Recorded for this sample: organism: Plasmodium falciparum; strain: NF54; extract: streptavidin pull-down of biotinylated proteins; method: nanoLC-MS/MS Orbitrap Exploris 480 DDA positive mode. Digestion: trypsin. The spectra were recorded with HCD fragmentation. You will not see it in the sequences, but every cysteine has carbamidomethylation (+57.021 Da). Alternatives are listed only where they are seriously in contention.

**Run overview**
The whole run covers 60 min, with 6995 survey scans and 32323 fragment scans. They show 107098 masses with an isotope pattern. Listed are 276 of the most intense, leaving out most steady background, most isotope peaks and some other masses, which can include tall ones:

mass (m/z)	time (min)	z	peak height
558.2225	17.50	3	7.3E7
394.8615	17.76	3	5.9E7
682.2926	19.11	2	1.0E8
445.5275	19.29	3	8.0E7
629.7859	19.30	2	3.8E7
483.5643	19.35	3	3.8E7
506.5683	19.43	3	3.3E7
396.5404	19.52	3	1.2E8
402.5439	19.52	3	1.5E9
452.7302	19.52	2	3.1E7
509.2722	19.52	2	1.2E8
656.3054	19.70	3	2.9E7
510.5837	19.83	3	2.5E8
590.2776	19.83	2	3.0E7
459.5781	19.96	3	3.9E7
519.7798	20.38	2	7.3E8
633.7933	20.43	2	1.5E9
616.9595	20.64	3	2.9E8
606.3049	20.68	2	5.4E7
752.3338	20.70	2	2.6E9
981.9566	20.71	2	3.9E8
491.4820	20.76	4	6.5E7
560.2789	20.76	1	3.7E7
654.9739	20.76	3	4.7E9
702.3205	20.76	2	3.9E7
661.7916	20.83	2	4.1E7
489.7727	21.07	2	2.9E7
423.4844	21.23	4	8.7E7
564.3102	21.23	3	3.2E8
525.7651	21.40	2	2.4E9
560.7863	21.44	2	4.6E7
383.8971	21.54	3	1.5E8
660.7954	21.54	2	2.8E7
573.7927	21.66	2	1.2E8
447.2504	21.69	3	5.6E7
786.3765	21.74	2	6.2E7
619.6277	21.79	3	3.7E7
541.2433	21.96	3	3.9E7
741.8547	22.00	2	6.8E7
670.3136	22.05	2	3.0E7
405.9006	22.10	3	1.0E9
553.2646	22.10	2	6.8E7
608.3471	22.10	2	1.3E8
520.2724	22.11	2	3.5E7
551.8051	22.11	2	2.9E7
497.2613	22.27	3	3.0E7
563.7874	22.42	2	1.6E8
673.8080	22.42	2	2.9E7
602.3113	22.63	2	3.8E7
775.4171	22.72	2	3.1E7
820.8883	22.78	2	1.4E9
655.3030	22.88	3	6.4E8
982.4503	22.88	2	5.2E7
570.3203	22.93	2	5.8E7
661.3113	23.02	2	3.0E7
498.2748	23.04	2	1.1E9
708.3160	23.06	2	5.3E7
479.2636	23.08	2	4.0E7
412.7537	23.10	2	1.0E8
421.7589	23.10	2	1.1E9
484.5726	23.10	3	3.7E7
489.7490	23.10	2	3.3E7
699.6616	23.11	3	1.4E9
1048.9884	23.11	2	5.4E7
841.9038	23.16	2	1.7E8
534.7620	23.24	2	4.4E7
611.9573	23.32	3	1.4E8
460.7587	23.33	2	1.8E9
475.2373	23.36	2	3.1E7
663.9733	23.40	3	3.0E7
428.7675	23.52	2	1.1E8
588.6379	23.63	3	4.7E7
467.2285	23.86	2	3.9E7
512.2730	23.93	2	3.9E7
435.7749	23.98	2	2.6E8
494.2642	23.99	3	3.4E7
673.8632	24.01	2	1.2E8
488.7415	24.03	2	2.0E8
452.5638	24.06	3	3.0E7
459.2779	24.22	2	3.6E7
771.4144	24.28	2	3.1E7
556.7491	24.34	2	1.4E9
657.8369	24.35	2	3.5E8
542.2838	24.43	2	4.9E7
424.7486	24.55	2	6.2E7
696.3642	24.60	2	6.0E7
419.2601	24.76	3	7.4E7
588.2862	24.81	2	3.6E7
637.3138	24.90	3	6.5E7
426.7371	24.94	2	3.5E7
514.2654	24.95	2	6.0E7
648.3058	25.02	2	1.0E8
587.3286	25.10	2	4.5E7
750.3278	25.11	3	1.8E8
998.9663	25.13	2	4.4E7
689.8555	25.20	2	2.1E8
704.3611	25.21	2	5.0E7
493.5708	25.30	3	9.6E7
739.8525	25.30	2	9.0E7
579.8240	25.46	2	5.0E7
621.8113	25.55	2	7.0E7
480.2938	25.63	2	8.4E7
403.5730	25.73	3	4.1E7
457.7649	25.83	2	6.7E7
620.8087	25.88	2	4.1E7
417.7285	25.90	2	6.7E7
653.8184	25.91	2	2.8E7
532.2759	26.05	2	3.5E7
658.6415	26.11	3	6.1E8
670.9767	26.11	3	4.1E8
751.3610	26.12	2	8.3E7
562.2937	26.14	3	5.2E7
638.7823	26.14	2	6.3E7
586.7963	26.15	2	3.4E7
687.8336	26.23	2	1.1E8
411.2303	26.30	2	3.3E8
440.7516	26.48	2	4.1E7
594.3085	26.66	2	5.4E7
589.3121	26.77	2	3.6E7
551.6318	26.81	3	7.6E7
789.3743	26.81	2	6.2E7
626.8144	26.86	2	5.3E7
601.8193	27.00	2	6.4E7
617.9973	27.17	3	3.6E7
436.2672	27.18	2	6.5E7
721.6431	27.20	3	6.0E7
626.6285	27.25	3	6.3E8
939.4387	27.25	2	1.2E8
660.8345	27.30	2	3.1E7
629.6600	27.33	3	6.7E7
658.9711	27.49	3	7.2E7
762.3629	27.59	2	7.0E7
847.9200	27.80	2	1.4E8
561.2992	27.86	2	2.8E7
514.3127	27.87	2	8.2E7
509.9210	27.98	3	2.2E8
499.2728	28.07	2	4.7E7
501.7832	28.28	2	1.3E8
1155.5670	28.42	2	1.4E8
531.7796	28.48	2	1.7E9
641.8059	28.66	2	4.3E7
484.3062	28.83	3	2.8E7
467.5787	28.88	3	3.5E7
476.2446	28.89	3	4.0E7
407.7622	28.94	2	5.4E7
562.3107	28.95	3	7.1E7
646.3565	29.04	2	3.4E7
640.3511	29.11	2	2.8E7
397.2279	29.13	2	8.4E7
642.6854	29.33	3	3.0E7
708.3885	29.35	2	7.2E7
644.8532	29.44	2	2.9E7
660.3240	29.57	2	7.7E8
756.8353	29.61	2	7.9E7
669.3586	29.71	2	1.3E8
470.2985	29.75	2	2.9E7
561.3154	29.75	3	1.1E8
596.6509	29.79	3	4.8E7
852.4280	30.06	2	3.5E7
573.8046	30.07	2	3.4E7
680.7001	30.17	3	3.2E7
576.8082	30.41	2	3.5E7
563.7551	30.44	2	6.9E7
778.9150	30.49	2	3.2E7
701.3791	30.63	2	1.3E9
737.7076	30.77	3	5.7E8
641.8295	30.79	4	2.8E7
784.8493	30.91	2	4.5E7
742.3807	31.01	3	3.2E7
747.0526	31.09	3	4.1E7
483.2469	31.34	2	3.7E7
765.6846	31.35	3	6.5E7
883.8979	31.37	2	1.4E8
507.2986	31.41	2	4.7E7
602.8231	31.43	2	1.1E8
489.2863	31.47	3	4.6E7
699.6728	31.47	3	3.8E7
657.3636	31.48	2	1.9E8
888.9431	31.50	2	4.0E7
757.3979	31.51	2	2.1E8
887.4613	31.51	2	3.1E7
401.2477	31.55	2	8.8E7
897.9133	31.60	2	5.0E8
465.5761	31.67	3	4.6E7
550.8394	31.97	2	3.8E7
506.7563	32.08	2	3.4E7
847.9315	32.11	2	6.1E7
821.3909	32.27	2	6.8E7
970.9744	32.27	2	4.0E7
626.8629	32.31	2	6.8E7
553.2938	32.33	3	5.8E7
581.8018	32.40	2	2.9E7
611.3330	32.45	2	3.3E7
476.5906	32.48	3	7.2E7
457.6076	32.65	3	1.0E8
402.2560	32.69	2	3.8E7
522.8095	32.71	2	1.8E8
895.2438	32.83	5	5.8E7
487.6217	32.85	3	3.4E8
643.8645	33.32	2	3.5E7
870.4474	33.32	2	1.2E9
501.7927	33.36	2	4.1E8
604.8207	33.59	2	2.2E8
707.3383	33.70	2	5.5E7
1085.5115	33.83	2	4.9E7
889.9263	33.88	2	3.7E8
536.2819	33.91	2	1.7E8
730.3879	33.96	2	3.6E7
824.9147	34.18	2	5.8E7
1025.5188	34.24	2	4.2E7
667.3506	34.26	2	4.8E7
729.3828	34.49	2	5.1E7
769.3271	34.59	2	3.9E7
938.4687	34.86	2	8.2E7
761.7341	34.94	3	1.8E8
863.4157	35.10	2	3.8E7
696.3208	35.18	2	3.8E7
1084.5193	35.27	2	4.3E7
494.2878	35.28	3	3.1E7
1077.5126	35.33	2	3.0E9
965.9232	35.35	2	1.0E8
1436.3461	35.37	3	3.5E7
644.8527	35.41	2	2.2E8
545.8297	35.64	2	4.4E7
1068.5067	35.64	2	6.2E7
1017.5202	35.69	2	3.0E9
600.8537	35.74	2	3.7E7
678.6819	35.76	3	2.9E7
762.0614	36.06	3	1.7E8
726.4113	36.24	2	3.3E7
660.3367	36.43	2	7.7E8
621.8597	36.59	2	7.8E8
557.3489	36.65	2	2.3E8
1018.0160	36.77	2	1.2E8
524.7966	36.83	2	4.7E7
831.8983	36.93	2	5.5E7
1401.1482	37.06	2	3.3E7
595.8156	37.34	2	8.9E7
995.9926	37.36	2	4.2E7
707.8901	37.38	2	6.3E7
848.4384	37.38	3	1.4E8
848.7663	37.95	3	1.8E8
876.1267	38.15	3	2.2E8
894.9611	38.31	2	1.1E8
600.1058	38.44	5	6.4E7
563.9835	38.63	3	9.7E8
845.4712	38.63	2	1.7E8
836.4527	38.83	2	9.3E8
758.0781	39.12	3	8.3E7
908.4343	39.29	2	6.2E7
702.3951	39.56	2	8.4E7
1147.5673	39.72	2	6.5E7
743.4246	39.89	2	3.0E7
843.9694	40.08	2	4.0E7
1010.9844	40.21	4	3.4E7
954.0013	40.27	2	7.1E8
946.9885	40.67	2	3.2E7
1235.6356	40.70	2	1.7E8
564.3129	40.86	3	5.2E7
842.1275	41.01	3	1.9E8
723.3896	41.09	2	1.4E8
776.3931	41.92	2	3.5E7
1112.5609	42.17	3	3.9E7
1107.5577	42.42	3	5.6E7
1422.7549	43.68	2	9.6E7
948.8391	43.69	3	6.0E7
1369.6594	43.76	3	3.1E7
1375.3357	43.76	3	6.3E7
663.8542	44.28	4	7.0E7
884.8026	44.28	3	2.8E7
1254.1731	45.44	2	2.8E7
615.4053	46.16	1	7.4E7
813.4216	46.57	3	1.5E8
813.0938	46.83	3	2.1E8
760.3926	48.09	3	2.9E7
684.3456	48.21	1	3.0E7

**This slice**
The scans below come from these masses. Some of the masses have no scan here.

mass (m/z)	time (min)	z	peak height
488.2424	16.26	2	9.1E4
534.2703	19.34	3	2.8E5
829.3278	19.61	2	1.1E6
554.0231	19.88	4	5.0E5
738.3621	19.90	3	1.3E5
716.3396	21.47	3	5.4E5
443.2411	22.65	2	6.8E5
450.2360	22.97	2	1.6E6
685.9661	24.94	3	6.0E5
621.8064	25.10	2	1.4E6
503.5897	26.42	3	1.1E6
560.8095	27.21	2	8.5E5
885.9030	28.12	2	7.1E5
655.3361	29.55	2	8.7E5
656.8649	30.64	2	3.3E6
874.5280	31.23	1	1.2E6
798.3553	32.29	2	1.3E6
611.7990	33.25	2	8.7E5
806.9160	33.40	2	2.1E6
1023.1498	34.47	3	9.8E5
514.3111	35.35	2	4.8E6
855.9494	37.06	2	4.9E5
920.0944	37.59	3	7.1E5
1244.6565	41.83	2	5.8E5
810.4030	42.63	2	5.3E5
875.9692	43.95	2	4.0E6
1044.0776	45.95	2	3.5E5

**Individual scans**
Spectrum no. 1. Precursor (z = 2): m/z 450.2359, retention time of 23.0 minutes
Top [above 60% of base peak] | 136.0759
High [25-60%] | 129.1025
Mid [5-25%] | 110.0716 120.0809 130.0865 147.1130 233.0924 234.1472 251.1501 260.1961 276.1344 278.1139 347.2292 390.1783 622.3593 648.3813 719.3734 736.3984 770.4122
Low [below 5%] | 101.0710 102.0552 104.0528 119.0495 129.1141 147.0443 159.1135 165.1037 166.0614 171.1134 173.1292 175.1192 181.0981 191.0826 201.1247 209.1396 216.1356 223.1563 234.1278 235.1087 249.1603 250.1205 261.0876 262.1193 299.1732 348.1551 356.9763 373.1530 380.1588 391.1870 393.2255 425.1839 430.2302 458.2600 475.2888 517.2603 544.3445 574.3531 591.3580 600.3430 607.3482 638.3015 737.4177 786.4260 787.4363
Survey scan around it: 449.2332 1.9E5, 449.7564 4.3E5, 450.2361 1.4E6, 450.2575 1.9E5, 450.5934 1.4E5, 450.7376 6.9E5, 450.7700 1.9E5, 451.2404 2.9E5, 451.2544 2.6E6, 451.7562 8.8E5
Leading candidate: YNFQISK, 0.99
Assignments:
* 101.0710 = immonium Q
* 120.0809 = immonium F
* 129.1025 = y1-H2O
* 130.0865 = y1-NH3
* 136.0759 = immonium Y
* 147.1130 = y1
* 173.1292 = int. IS-CO
* 201.1247 = int. IS
* 216.1356 = y2-H2O
* 234.1472 = y2
* 250.1205 = a2
* 261.0876 = b2-NH3
* 262.1193 = int. NF
* 276.1344 = int. FQ
* 278.1139 = b2
* 347.2292 = y3
* 390.1783 = int. NFQ
* 425.1839 = b3
* 458.2600 = y4-NH3
* 475.2888 = y4
* 622.3593 = y5
* 719.3734 = y6-NH3
* 736.3984 = y6

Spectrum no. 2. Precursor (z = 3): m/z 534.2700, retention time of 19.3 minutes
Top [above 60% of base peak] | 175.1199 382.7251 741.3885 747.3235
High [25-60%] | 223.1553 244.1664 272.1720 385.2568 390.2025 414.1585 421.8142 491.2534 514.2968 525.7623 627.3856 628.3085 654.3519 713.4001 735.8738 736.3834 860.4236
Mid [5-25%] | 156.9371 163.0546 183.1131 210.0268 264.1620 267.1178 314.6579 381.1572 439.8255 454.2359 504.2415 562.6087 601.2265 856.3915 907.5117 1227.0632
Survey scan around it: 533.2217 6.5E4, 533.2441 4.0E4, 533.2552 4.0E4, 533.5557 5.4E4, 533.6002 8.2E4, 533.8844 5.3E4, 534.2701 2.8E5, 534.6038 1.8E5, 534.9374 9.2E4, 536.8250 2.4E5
Leading candidate: IDRENLLNENNEK, 0.90
Assignments:
* 314.6579 = b5²⁺
* 390.2025 = y3
* 504.2415 = y4
* 628.3085 = b5
* 713.4001 = a6
* 741.3885 = b6
* 747.3235 = y6
* 860.4236 = y7

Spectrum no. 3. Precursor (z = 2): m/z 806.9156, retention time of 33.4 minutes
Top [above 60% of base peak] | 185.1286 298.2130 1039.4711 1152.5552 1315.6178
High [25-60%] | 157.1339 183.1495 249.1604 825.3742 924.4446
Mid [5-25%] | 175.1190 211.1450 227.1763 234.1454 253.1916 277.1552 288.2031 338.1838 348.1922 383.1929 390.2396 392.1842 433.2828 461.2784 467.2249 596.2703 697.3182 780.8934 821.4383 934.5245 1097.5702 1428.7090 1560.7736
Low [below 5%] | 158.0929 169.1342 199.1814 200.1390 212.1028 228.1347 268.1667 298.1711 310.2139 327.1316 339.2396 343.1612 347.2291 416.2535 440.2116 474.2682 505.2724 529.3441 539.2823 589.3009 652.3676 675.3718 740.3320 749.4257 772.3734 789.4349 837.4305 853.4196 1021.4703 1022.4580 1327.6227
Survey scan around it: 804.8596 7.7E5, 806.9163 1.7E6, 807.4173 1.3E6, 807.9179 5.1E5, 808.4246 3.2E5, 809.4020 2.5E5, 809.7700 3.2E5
Leading candidate: ALLYIDVQTEEYR, 0.99
Assignments:
* 157.1339 = a2
* 158.0929 = y1-NH3
* 175.1190 = y1
* 185.1286 = b2
* 199.1814 = int. LL-CO
* 200.1390 = int. VQ-CO
* 227.1763 = int. LL
* 228.1347 = int. VQ
* 249.1604 = int. LY-CO
* 277.1552 = int. LY
* 298.2130 = b3
* 338.1838 = y2
* 343.1612 = int. DVQ
* 390.2396 = int. LLY
* 392.1842 = int. YID
* 433.2828 = a4
* 461.2784 = b4
* 467.2249 = y3
* 596.2703 = y4
* 697.3182 = y5
* 825.3742 = y6
* 924.4446 = y7
* 1039.4711 = y8
* 1152.5552 = y9
* 1315.6178 = y10
* 1428.7090 = y11

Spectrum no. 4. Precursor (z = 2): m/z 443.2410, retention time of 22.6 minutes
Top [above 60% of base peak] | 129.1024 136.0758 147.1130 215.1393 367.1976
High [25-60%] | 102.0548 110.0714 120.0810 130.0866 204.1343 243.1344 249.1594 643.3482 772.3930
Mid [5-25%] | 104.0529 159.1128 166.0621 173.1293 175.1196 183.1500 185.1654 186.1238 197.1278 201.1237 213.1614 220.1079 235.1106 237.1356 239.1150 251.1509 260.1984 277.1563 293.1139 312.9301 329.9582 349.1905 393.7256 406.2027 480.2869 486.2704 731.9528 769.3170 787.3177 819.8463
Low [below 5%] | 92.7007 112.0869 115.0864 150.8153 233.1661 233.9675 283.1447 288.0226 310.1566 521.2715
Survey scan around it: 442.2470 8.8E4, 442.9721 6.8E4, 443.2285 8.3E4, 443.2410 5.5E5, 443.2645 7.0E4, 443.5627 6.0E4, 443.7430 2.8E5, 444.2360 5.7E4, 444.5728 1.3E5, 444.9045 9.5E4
Leading candidate: LEYIYGK, 0.99
Assignments:
* 102.0548 = immonium E
* 129.1024 = y1-H2O
* 130.0866 = y1-NH3
* 136.0758 = immonium Y
* 147.1130 = y1
* 186.1238 = y2-H2O
* 204.1343 = y2
* 215.1393 = a2
* 243.1344 = b2
* 249.1594 = int. YI-CO
* 277.1563 = int. YI
* 293.1139 = int. EY
* 349.1905 = y3-H2O
* 367.1976 = y3
* 406.2027 = b3
* 480.2869 = y4
* 643.3482 = y5
* 772.3930 = y6

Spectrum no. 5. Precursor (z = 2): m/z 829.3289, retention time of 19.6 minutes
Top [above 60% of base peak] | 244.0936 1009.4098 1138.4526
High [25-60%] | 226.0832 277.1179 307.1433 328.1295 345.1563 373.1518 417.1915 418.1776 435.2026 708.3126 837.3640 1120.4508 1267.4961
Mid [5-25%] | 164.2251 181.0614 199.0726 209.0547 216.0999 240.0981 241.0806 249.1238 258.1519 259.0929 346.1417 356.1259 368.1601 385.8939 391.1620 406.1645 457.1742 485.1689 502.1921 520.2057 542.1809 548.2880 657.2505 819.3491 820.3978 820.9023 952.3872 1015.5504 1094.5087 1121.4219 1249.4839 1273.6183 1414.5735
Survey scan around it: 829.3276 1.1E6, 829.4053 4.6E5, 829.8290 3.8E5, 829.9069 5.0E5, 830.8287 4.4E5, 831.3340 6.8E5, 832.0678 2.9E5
Leading candidate: ENFEEGDECIQCK, 0.99
Assignments:
* 216.0999 = a2
* 226.0832 = b2-H2O
* 241.0806 = int. EE-H2O
* 244.0936 = b2
* 249.1238 = int. FE-CO
* 259.0929 = int. EE
* 277.1179 = int. FE
* 307.1433 = y2
* 373.1518 = b3-H2O
* 391.1620 = b3
* 406.1645 = int. FEE
* 417.1915 = y3-H2O
* 418.1776 = y3-NH3
* 435.2026 = y3
* 502.1921 = b4-H2O
* 520.2057 = b4
* 548.2880 = y4
* 708.3126 = y5
* 819.3491 = y6-H2O
* 837.3640 = y6
* 952.3872 = y7
* 1009.4098 = y8
* 1120.4508 = y9-H2O
* 1121.4219 = y9-NH3
* 1138.4526 = y9
* 1249.4839 = y10-H2O
* 1267.4961 = y10
* 1414.5735 = y11

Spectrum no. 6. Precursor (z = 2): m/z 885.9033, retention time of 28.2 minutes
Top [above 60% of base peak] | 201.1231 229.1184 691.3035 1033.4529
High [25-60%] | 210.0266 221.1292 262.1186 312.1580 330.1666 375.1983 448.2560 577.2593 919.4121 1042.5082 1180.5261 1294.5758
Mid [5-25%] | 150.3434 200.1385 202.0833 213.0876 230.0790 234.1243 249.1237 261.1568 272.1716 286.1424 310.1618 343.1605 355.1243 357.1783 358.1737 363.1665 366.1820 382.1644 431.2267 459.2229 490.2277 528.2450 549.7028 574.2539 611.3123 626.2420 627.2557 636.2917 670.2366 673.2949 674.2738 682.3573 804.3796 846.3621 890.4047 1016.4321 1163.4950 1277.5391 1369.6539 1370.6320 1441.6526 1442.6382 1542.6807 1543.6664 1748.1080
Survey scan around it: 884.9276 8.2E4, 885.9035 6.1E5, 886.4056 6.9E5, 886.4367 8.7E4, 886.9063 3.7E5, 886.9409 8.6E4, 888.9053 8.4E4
Leading candidate: VETFNFNDINSDNNK, 0.99
Assignments:
* 201.1231 = a2
* 202.0833 = int. NS
* 221.1292 = int. TF-CO
* 229.1184 = b2
* 230.0790 = int. ND
* 234.1243 = int. FN-CO
* 249.1237 = int. TF
* 261.1568 = y2
* 262.1186 = int. FN
* 312.1580 = b3-H2O
* 330.1666 = b3
* 343.1605 = int. NDI
* 358.1737 = y3-NH3
* 363.1665 = int. TFN
* 375.1983 = y3
* 459.2229 = b4-H2O
* 490.2277 = y4
* 574.2539 = b5-NH3
* 577.2593 = y5
* 673.2949 = y6-H2O
* 674.2738 = y6-NH3
* 691.3035 = y6
* 804.3796 = y7
* 919.4121 = y8
* 1016.4321 = y9-NH3
* 1033.4529 = y9
* 1163.4950 = y10-NH3
* 1180.5261 = y10
* 1277.5391 = y11-NH3
* 1294.5758 = y11
* 1441.6526 = y12
* 1542.6807 = y13

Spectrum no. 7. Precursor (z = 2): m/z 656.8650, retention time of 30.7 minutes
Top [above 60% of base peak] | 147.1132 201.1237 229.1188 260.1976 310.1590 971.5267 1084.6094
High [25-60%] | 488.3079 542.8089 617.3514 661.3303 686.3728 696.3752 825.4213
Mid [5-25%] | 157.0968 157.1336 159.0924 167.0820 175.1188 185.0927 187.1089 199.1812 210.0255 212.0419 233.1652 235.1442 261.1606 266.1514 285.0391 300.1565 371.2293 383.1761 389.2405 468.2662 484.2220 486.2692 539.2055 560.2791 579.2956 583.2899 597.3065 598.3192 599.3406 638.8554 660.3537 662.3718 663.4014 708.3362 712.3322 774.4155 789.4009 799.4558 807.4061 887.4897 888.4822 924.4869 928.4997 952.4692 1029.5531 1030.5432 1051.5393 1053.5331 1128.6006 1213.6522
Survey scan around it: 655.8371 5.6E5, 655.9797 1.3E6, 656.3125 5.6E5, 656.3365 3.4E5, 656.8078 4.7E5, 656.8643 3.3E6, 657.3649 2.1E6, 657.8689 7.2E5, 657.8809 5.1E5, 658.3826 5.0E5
Leading candidate: VELK[Biotin]EVEIK, 0.90
Assignments:
* 147.1132 = y1
* 201.1237 = a2
* 229.1188 = b2
* 260.1976 = y2
* 371.2293 = y3-H2O
* 389.2405 = y3
* 468.2662 = int. LK[Biotin]
* 484.2220 = int. K[Biotin]E
* 486.2692 = y6²⁺
* 488.3079 = y4
* 542.8089 = y7²⁺
* 579.2956 = int. ELK[Biotin]-H2O
* 583.2899 = int. K[Biotin]EV
* 597.3065 = int. ELK[Biotin]
* 598.3192 = y8-H2O²⁺
* 599.3406 = y5-H2O
* 617.3514 = y5
* 696.3752 = b4
* 712.3322 = int. K[Biotin]EVE
* 807.4061 = b5-H2O
* 825.4213 = b5
* 924.4869 = b6
* 971.5267 = y6
* 1053.5331 = b7
* 1084.6094 = y7
* 1213.6522 = y8

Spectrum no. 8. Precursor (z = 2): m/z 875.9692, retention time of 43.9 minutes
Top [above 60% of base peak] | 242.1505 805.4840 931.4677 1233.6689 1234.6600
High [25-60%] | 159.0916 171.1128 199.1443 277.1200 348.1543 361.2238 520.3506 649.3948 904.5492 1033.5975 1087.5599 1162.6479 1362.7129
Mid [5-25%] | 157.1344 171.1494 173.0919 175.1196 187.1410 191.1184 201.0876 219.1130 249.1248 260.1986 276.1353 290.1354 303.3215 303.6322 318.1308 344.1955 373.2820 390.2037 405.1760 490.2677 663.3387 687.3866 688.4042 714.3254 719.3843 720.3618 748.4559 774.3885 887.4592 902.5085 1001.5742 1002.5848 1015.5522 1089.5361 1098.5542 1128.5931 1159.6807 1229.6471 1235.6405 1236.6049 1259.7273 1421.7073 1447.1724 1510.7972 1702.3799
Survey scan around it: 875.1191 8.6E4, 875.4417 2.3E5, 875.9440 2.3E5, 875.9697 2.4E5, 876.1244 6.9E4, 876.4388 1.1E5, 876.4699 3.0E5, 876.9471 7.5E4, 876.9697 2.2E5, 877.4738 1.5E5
Leading candidate: IGAFEAEEVGVEFLLK, 0.99
Assignments:
* 171.1128 = b2
* 242.1505 = b3
* 260.1986 = y2
* 276.1353 = int. GAF
* 348.1543 = int. AFE
* 373.2820 = y3
* 390.2037 = int. EFL
* 405.1760 = int. GAFE
* 520.3506 = y4
* 649.3948 = y5
* 748.4559 = y6
* 805.4840 = y7
* 904.5492 = y8
* 1033.5975 = y9
* 1162.6479 = y10
* 1233.6689 = y11
* 1362.7129 = y12

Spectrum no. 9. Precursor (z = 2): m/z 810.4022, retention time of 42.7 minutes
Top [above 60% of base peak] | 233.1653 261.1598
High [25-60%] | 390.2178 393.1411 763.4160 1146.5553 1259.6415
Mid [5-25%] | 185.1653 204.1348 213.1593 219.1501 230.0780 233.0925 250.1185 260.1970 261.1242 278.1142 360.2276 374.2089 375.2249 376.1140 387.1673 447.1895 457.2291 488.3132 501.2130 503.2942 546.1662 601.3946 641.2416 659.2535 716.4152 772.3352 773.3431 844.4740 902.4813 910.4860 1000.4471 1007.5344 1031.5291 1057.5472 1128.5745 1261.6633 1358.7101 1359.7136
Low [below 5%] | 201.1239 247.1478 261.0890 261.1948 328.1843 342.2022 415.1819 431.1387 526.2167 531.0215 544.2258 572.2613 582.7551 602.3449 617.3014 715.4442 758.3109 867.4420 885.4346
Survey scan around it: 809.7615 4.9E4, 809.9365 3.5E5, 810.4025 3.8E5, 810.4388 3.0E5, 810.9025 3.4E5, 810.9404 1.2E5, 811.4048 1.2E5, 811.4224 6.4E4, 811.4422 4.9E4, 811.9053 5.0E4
Leading candidate: YNDVAFFPYIWGK, 0.99
Assignments:
* 204.1348 = y2
* 250.1185 = a2
* 261.0890 = b2-NH3
* 278.1142 = b2
* 374.2089 = int. PYI
* 376.1140 = b3-NH3
* 390.2178 = y3
* 393.1411 = b3
* 503.2942 = y4
* 763.4160 = y6
* 910.4860 = y7
* 1057.5472 = y8
Probable co-eluting peptide: LFVLDEADDLIDIK/2 at m/z 809.94, with y2 260.1970, b2 261.1598, b3 360.2276, y3 375.2249, y5 601.3946, y8 902.4813, y9 1031.5291, y10 1146.5553, y11 1259.6415, y12 1358.7101

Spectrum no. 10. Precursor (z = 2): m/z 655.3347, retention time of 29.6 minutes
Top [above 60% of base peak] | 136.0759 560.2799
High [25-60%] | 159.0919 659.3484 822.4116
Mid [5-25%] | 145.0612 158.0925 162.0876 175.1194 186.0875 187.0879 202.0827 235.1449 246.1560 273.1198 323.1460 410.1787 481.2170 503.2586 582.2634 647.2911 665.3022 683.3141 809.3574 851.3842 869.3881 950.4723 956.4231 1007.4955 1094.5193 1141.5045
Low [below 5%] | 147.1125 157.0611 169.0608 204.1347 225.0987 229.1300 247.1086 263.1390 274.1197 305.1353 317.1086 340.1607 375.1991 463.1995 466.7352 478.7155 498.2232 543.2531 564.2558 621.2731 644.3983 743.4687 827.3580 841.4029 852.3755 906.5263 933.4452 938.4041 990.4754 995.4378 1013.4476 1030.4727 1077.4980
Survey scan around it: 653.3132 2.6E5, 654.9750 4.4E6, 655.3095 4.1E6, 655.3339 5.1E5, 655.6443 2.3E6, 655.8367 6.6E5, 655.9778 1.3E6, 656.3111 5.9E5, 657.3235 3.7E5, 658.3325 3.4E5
Leading candidate: SNDSYVLIDVGK, 0.90
Assignments:
* 136.0759 = immonium Y
* 147.1125 = y1
* 202.0827 = b2
* 204.1347 = y2
* 317.1086 = b3
* 644.3983 = y6
* 743.4687 = y7
* 906.5263 = y8
Probable co-eluting peptide: NAHSATTWSGQYVGGAEAR/3 at m/z 654.98, with y1 175.1194, b2 186.0875, y2 246.1560, b3 323.1460, y3 375.1991, b4 410.1787, b5 481.2170, y5 503.2586, y6 560.2799, b6 582.2634, y7 659.3484, b7 683.3141, y8 822.4116, b8 869.3881, y9 950.4723, b9 956.4231, y10 1007.4955, b10 1013.4476, y11 1094.5193, b11 1141.5045

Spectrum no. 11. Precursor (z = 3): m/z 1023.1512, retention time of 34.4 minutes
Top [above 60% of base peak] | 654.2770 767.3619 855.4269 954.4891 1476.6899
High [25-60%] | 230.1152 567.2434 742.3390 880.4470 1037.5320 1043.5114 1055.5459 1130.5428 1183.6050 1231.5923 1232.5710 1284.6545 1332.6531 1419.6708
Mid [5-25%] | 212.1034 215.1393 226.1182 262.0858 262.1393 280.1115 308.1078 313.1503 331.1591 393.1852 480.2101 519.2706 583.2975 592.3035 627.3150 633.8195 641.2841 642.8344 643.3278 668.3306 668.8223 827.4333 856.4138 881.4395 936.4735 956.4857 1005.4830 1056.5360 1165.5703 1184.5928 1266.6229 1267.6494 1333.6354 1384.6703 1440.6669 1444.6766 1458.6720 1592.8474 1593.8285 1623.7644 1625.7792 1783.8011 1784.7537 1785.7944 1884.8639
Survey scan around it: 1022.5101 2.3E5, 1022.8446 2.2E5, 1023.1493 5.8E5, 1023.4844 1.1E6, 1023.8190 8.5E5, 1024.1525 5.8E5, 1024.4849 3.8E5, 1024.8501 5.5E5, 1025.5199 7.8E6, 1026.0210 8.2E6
Leading candidate: TLSSHTDIVTQTCFGSTTSYILSSSMDK, 0.99
Assignments:
* 212.1034 = int. TQ-H2O
* 215.1393 = b2
* 230.1152 = int. TQ
* 262.0858 = int. TC
* 262.1393 = y2
* 280.1115 = int. CF-CO
* 308.1078 = int. CF
* 393.1852 = y3
* 480.2101 = y4
* 519.2706 = b10-H2O²⁺
* 567.2434 = y5
* 583.2975 = b11-H2O²⁺
* 592.3035 = b11²⁺
* 627.3150 = b6
* 633.8195 = b12-H2O²⁺
* 642.8344 = b12²⁺
* 654.2770 = y6
* 742.3390 = b7
* 767.3619 = y7
* 827.4333 = a8
* 855.4269 = b8
* 880.4470 = y8
* 936.4735 = b9-H2O
* 954.4891 = b9
* 1037.5320 = b10-H2O
* 1043.5114 = y9
* 1055.5459 = b10
* 1130.5428 = y10
* 1165.5703 = b11-H2O
* 1183.6050 = b11
* 1231.5923 = y11
* 1266.6229 = b12-H2O
* 1284.6545 = b12
* 1332.6531 = y12
* 1419.6708 = y13
* 1444.6766 = b13
* 1458.6720 = y14-H2O
* 1476.6899 = y14
* 1623.7644 = y15
* 1783.8011 = y16
* 1884.8639 = y17

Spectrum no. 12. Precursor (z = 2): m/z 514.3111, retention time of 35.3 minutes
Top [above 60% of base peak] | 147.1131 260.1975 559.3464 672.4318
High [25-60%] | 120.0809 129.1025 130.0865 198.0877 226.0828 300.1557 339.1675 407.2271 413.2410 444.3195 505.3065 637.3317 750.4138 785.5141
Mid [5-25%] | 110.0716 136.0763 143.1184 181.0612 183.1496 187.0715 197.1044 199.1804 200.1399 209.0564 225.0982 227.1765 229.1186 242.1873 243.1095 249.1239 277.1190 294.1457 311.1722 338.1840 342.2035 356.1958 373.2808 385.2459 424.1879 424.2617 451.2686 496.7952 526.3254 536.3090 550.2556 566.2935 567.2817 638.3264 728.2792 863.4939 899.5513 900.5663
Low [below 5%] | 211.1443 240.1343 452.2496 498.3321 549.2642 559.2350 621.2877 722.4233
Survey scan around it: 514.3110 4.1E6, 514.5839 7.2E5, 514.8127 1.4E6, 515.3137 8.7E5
Leading candidate: QNLIDAIIK, 0.99
Assignments:
* 129.1025 = y1-H2O
* 130.0865 = y1-NH3
* 147.1131 = y1
* 187.0715 = int. DA
* 199.1804 = int. LI-CO
* 225.0982 = b2-H2O
* 226.0828 = b2-NH3
* 227.1765 = int. LI
* 229.1186 = int. ID
* 242.1873 = y2-H2O
* 243.1095 = b2
* 260.1975 = y2
* 300.1557 = int. IDA
* 338.1840 = b3-H2O
* 339.1675 = b3-NH3
* 342.2035 = int. LID
* 356.1958 = b3
* 373.2808 = y3
* 413.2410 = int. LIDA
* 444.3195 = y4
* 451.2686 = b4-H2O
* 452.2496 = b4-NH3
* 505.3065 = precursor-H2O²⁺
* 559.3464 = y5
* 566.2935 = b5-H2O
* 567.2817 = b5-NH3
* 637.3317 = b6-H2O
* 672.4318 = y6
* 750.4138 = b7-H2O
* 785.5141 = y7
* 863.4939 = b8-H2O
* 899.5513 = y8

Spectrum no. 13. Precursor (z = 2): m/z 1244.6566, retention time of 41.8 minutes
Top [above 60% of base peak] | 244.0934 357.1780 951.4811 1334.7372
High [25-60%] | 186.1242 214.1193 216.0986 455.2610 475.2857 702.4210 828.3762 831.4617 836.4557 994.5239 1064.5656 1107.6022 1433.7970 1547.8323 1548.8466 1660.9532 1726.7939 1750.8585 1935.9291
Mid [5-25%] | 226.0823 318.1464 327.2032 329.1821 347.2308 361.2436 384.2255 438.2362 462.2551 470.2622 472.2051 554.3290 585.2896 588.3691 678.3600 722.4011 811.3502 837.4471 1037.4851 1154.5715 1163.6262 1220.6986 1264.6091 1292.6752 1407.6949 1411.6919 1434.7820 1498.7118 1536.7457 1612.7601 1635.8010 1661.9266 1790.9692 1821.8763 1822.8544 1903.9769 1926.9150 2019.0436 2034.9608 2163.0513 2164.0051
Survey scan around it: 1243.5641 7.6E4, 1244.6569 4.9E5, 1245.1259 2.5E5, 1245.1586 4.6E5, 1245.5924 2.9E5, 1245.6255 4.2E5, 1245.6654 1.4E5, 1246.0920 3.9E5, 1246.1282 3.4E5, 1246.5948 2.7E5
Leading candidate: NEILDNELNVNLLYENINTIK, 0.99
Assignments:
* 186.1242 = int. NV-CO
* 214.1193 = int. NV
* 216.0986 = a2
* 226.0823 = b2-H2O
* 244.0934 = b2
* 327.2032 = int. LNV
* 329.1821 = a3
* 357.1780 = b3
* 361.2436 = y3
* 470.2622 = b4
* 472.2051 = int. LDNE
* 475.2857 = y4
* 585.2896 = b5
* 588.3691 = y5
* 702.4210 = y6
* 811.3502 = b7-NH3
* 828.3762 = b7
* 831.4617 = y7
* 994.5239 = y8
* 1037.4851 = b9-H2O
* 1107.6022 = y9
* 1154.5715 = b10
* 1220.6986 = y10
* 1334.7372 = y11
* 1433.7970 = y12
* 1547.8323 = y13
* 1548.8466 = y13 13C
* 1660.9532 = y14
* 1903.9769 = y16
* 2019.0436 = y17

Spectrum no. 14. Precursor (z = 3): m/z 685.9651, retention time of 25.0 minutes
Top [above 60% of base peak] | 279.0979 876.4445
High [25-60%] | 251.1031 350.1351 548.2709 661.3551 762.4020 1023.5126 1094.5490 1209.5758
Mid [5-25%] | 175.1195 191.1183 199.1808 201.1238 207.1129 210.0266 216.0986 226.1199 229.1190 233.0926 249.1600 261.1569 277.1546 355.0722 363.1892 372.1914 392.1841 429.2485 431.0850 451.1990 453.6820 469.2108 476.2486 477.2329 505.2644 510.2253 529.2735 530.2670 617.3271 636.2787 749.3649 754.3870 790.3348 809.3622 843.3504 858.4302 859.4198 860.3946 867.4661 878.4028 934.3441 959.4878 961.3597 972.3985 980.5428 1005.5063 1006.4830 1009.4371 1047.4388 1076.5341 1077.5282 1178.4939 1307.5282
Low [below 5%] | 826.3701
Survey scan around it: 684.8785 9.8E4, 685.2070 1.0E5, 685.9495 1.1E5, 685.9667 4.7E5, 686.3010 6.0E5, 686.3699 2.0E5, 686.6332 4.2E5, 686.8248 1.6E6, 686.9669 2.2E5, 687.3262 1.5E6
Leading candidate: IYEAHCCLMEICSQNK, 0.99
Assignments:
* 249.1600 = a2
* 261.1569 = y2
* 277.1546 = b2
* 372.1914 = y3-NH3
* 476.2486 = y4
* 477.2329 = b4
* 636.2787 = y5
* 749.3649 = y6
* 790.3348 = y12²⁺
* 860.3946 = y7-H2O
* 878.4028 = y7
* 934.3441 = b7
* 1009.4371 = y8
* 1047.4388 = b8
* 1178.4939 = b9
* 1307.5282 = b10

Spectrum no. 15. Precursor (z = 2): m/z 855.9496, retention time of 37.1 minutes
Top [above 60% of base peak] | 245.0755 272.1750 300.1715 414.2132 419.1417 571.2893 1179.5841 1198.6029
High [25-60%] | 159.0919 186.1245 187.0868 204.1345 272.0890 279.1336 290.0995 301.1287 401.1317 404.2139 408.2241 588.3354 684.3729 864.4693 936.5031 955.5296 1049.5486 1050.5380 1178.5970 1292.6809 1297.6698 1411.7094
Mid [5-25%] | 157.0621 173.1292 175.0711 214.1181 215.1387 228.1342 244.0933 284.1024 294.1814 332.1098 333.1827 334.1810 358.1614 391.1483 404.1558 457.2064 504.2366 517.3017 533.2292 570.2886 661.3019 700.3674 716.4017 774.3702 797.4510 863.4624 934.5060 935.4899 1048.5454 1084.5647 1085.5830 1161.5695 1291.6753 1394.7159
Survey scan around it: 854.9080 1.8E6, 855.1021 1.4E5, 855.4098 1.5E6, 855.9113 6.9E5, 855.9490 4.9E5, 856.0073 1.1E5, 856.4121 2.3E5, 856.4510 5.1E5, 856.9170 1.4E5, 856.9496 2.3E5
Leading candidate: IWNVNEGTLIYNFK, 0.99
Assignments:
* 159.0919 = immonium W
* 272.1750 = a2
* 294.1814 = y2
* 300.1715 = b2
* 408.2241 = y3
* 414.2132 = b3
* 457.2064 = int. NVNE
* 571.2893 = y4
* 684.3729 = y5
* 797.4510 = y6
* 955.5296 = y8
* 1084.5647 = y9
* 1198.6029 = y10
* 1297.6698 = y11
* 1394.7159 = y12-NH3
* 1411.7094 = y12
Probable co-eluting peptide: SSDEIENAFQALAEGK/2 at m/z 854.91, with b2 175.0711, y2 204.1345, b3 290.0995, y4 404.2139, b4 419.1417, y5 517.3017, y6 588.3354, y8 863.4624, y10 1048.5454

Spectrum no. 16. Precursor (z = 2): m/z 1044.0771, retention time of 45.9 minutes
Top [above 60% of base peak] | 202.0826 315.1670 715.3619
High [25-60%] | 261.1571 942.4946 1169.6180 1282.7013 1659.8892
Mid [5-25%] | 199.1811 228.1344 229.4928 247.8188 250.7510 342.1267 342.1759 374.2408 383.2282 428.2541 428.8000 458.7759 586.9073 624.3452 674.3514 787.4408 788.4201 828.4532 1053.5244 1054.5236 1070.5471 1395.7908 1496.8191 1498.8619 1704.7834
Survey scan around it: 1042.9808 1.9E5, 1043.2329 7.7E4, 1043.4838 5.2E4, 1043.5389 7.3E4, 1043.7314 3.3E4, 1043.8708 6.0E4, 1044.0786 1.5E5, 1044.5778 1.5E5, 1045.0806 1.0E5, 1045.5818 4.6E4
Leading candidate: SNLIYTLLVQNLPDEINK, 0.99
Assignments:
* 202.0826 = b2
* 228.1344 = int. NL
* 261.1571 = y2
* 315.1670 = b3
* 342.1759 = int. VQN
* 374.2408 = y3
* 428.2541 = b4
* 674.3514 = b6-H2O
* 715.3619 = y6
* 787.4408 = b7-H2O
* 788.4201 = b7-NH3
* 828.4532 = y7
* 942.4946 = y8
* 1053.5244 = y9-NH3
* 1054.5236 = y9-NH3 13C
* 1070.5471 = y9
* 1169.6180 = y10
* 1282.7013 = y11
* 1395.7908 = y12
* 1496.8191 = y13
* 1659.8892 = y14

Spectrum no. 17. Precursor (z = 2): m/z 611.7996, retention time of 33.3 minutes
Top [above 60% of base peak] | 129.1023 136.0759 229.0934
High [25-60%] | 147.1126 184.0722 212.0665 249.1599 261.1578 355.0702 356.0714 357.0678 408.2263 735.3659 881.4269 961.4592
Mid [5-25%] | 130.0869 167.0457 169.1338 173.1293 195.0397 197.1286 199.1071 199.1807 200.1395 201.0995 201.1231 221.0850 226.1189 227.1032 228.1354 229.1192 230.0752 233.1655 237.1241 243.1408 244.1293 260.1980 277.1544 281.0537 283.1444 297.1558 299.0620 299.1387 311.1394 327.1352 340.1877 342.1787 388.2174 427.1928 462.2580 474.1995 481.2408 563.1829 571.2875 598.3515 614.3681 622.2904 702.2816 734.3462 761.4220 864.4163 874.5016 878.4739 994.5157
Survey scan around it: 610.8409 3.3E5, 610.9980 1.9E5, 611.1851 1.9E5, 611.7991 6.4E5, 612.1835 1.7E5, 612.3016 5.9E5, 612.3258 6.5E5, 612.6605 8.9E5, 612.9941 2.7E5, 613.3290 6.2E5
Leading candidate: NNLFYYFNK, 0.99
Assignments:
* 129.1023 = y1-H2O
* 130.0869 = y1-NH3
* 136.0759 = immonium Y
* 147.1126 = y1
* 201.0995 = a2
* 212.0665 = b2-NH3
* 229.0934 = b2
* 244.1293 = y2-NH3
* 261.1578 = y2
* 342.1787 = b3
* 408.2263 = y3
* 571.2875 = y4
* 734.3462 = y5
* 881.4269 = y6
* 994.5157 = y7

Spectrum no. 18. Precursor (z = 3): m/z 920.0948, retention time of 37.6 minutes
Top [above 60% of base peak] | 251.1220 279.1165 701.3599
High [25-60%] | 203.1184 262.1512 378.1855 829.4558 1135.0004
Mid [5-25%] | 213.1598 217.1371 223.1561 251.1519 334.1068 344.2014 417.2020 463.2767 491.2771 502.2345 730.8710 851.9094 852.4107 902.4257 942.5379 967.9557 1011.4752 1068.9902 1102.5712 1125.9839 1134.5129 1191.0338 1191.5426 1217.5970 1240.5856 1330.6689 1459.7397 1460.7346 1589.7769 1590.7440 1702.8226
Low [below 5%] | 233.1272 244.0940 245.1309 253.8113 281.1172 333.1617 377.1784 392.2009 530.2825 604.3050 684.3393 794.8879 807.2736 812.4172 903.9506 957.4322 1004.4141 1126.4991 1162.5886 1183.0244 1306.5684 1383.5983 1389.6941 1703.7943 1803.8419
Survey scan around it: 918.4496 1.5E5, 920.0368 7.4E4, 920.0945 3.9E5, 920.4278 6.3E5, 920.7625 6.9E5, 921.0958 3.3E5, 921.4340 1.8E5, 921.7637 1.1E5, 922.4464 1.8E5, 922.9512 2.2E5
Leading candidate: FMVIMDSMTNEELDCIKPLNDSR, 0.99
Assignments:
* 213.1598 = int. VI
* 217.1371 = int. IM-CO
* 244.0940 = int. NE
* 245.1309 = int. IM
* 251.1220 = a2
* 262.1512 = y2
* 279.1165 = b2
* 334.1068 = int. MDS
* 344.2014 = int. MVI
* 377.1784 = y3
* 378.1855 = b3
* 463.2767 = a4
* 491.2771 = b4
* 502.2345 = int. LDCI
* 604.3050 = y5
* 684.3393 = y6-NH3
* 701.3599 = y6
* 794.8879 = y13²⁺
* 812.4172 = y7-NH3
* 829.4558 = y7
* 851.9094 = y14²⁺
* 852.4107 = y14²⁺ 13C
* 902.4257 = y15²⁺
* 942.5379 = y8
* 967.9557 = y16²⁺
* 1011.4752 = y17²⁺
* 1068.9902 = y18²⁺
* 1102.5712 = y9
* 1125.9839 = y19-NH3²⁺
* 1134.5129 = b19²⁺
* 1183.0244 = b20-NH3²⁺
* 1191.0338 = y20²⁺
* 1191.5426 = b20²⁺
* 1217.5970 = y10
* 1240.5856 = y21²⁺
* 1330.6689 = y11
* 1459.7397 = y12
* 1460.7346 = y12 13C
* 1702.8226 = y14
* 1803.8419 = y15

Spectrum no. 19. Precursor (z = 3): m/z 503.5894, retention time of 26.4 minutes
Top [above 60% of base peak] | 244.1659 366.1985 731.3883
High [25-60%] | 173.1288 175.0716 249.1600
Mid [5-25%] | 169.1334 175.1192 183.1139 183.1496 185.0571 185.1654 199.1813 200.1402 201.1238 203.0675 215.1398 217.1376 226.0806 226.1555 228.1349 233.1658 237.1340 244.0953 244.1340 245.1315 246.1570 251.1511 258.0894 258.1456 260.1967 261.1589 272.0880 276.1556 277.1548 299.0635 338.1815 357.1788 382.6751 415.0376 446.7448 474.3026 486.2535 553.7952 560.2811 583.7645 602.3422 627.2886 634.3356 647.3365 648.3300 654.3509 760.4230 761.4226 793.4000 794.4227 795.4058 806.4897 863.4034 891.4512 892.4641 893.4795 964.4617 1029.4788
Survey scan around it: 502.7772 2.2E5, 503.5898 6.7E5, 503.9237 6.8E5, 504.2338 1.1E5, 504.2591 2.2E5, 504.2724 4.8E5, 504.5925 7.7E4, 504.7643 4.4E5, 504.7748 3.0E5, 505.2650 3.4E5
Leading candidate: DSSIHLNFDHVPK, 0.90
Assignments:
* 175.0716 = a2
* 185.0571 = b2-H2O
* 203.0675 = b2
* 226.1555 = y2-H2O
* 244.1659 = y2
* 272.0880 = b3-H2O
* 553.7952 = y9²⁺
* 583.7645 = b10²⁺
* 1029.4788 = b9

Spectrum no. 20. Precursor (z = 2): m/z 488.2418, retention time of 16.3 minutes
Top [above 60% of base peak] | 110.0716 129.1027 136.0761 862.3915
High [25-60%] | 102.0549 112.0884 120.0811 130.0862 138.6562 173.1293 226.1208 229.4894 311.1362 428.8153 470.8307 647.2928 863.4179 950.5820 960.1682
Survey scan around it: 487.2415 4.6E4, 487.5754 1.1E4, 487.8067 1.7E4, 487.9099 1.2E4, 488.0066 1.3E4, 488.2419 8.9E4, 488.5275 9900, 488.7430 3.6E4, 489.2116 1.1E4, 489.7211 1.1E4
Leading candidate: not identified

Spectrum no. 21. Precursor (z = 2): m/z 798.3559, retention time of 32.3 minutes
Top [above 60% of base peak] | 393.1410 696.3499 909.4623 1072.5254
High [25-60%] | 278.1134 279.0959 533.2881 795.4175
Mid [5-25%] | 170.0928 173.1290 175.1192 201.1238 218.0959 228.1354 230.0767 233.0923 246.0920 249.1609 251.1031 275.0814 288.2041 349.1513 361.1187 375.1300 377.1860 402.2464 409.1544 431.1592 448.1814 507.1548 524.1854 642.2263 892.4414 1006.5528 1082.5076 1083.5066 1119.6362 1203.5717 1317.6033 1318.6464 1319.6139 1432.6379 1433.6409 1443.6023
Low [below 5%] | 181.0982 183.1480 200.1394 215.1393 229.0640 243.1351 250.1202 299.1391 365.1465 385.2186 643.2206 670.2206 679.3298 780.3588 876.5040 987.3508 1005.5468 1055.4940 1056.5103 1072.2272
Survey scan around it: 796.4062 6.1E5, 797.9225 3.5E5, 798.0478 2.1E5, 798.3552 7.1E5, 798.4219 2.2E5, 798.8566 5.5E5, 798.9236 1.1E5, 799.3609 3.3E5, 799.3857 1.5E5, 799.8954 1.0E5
Leading candidate: YDNMYNVYMNLR, 0.99
Assignments:
* 175.1192 = y1
* 200.1394 = int. NL-CO
* 218.0959 = int. NM-CO
* 228.1354 = int. NL
* 230.0767 = int. DN
* 246.0920 = int. NM
* 250.1202 = int. YN-CO
* 251.1031 = a2
* 278.1134 = int. YN
* 279.0959 = b2
* 288.2041 = y2
* 361.1187 = int. DNM
* 365.1465 = a3
* 375.1300 = b3-H2O
* 385.2186 = y3-NH3
* 393.1410 = b3
* 402.2464 = y3
* 409.1544 = int. NMY
* 507.1548 = b4-NH3
* 524.1854 = b4
* 533.2881 = y4
* 670.2206 = b5-NH3
* 679.3298 = y5-NH3
* 696.3499 = y5
* 795.4175 = y6
* 892.4414 = y7-NH3
* 909.4623 = y7
* 1055.4940 = y8-NH3
* 1072.5254 = y8
* 1203.5717 = y9
* 1317.6033 = y10
* 1432.6379 = y11
* 1433.6409 = y11 13C

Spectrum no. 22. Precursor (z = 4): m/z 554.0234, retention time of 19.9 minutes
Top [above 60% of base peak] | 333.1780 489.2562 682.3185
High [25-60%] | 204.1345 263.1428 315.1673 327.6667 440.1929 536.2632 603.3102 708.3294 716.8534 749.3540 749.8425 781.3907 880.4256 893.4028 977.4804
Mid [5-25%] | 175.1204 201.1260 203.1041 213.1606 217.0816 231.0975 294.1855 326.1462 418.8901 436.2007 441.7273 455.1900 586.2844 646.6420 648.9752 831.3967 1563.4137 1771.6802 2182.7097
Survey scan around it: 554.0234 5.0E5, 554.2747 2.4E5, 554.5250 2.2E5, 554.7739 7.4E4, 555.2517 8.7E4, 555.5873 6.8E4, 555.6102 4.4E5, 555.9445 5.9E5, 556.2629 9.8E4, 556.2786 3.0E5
Leading candidate: STHNLEVTEEKNDLNGVEGK, 0.90
Assignments:
* 201.1260 = int. VT
* 203.1041 = int. TE-CO
* 204.1345 = y2
* 231.0975 = int. TE
* 315.1673 = y3-H2O
* 326.1462 = b3
* 333.1780 = y3
* 440.1929 = b4
* 441.7273 = b8²⁺
* 586.2844 = y6-NH3
* 603.3102 = y6
* 682.3185 = b6
* 708.3294 = y13-NH3²⁺
* 716.8534 = y13²⁺
* 749.3540 = b13²⁺
* 781.3907 = b7

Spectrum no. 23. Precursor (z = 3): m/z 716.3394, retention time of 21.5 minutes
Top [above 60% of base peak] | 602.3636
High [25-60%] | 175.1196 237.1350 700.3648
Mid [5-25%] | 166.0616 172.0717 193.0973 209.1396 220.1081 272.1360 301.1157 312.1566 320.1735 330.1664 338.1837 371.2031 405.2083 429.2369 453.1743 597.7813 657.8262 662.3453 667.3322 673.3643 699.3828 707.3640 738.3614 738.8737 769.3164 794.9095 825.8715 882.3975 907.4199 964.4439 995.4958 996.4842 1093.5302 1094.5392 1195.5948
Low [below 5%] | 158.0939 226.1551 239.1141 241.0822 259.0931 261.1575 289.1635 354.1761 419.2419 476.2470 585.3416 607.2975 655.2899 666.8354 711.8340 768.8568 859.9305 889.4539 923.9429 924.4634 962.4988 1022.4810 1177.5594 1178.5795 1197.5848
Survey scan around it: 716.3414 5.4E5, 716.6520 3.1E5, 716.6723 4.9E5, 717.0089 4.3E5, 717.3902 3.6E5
Leading candidate: NGEEELYVNHNSVSVASGNK, 0.90
Assignments:
* 172.0717 = b2
* 261.1575 = y2
* 301.1157 = b3
* 405.2083 = y4
* 476.2470 = y5
* 607.2975 = y12²⁺
* 662.3453 = y7
* 738.3614 = y14²⁺
* 794.9095 = y15²⁺
* 923.9429 = y17²⁺
* 962.4988 = y10
* 1195.5948 = y12-H2O

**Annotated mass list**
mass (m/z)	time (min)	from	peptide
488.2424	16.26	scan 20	unlabelled
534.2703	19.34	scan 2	IDRENLLNENNEK
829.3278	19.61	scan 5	ENFEEGDECIQCK
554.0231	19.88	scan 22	STHNLEVTEEKNDLNGVEGK
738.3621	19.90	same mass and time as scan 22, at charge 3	STHNLEVTEEKNDLNGVEGK
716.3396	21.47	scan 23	NGEEELYVNHNSVSVASGNK
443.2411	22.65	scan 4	LEYIYGK
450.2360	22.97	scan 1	YNFQISK
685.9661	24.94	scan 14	IYEAHCCLMEICSQNK
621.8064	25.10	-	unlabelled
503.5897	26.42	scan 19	DSSIHLNFDHVPK
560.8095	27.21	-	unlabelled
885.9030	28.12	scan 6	VETFNFNDINSDNNK
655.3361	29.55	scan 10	SNDSYVLIDVGK
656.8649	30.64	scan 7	VELK[Biotin]EVEIK
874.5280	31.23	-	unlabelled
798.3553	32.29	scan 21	YDNMYNVYMNLR
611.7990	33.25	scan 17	NNLFYYFNK
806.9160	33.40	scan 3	ALLYIDVQTEEYR
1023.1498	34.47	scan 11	TLSSHTDIVTQTCFGSTTSYILSSSMDK
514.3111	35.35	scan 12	QNLIDAIIK
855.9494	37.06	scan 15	IWNVNEGTLIYNFK
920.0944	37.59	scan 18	FMVIMDSMTNEELDCIKPLNDSR
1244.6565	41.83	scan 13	NEILDNELNVNLLYENINTIK
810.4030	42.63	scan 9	YNDVAFFPYIWGK
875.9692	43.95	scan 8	IGAFEAEEVGVEFLLK
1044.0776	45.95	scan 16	SNLIYTLLVQNLPDEINK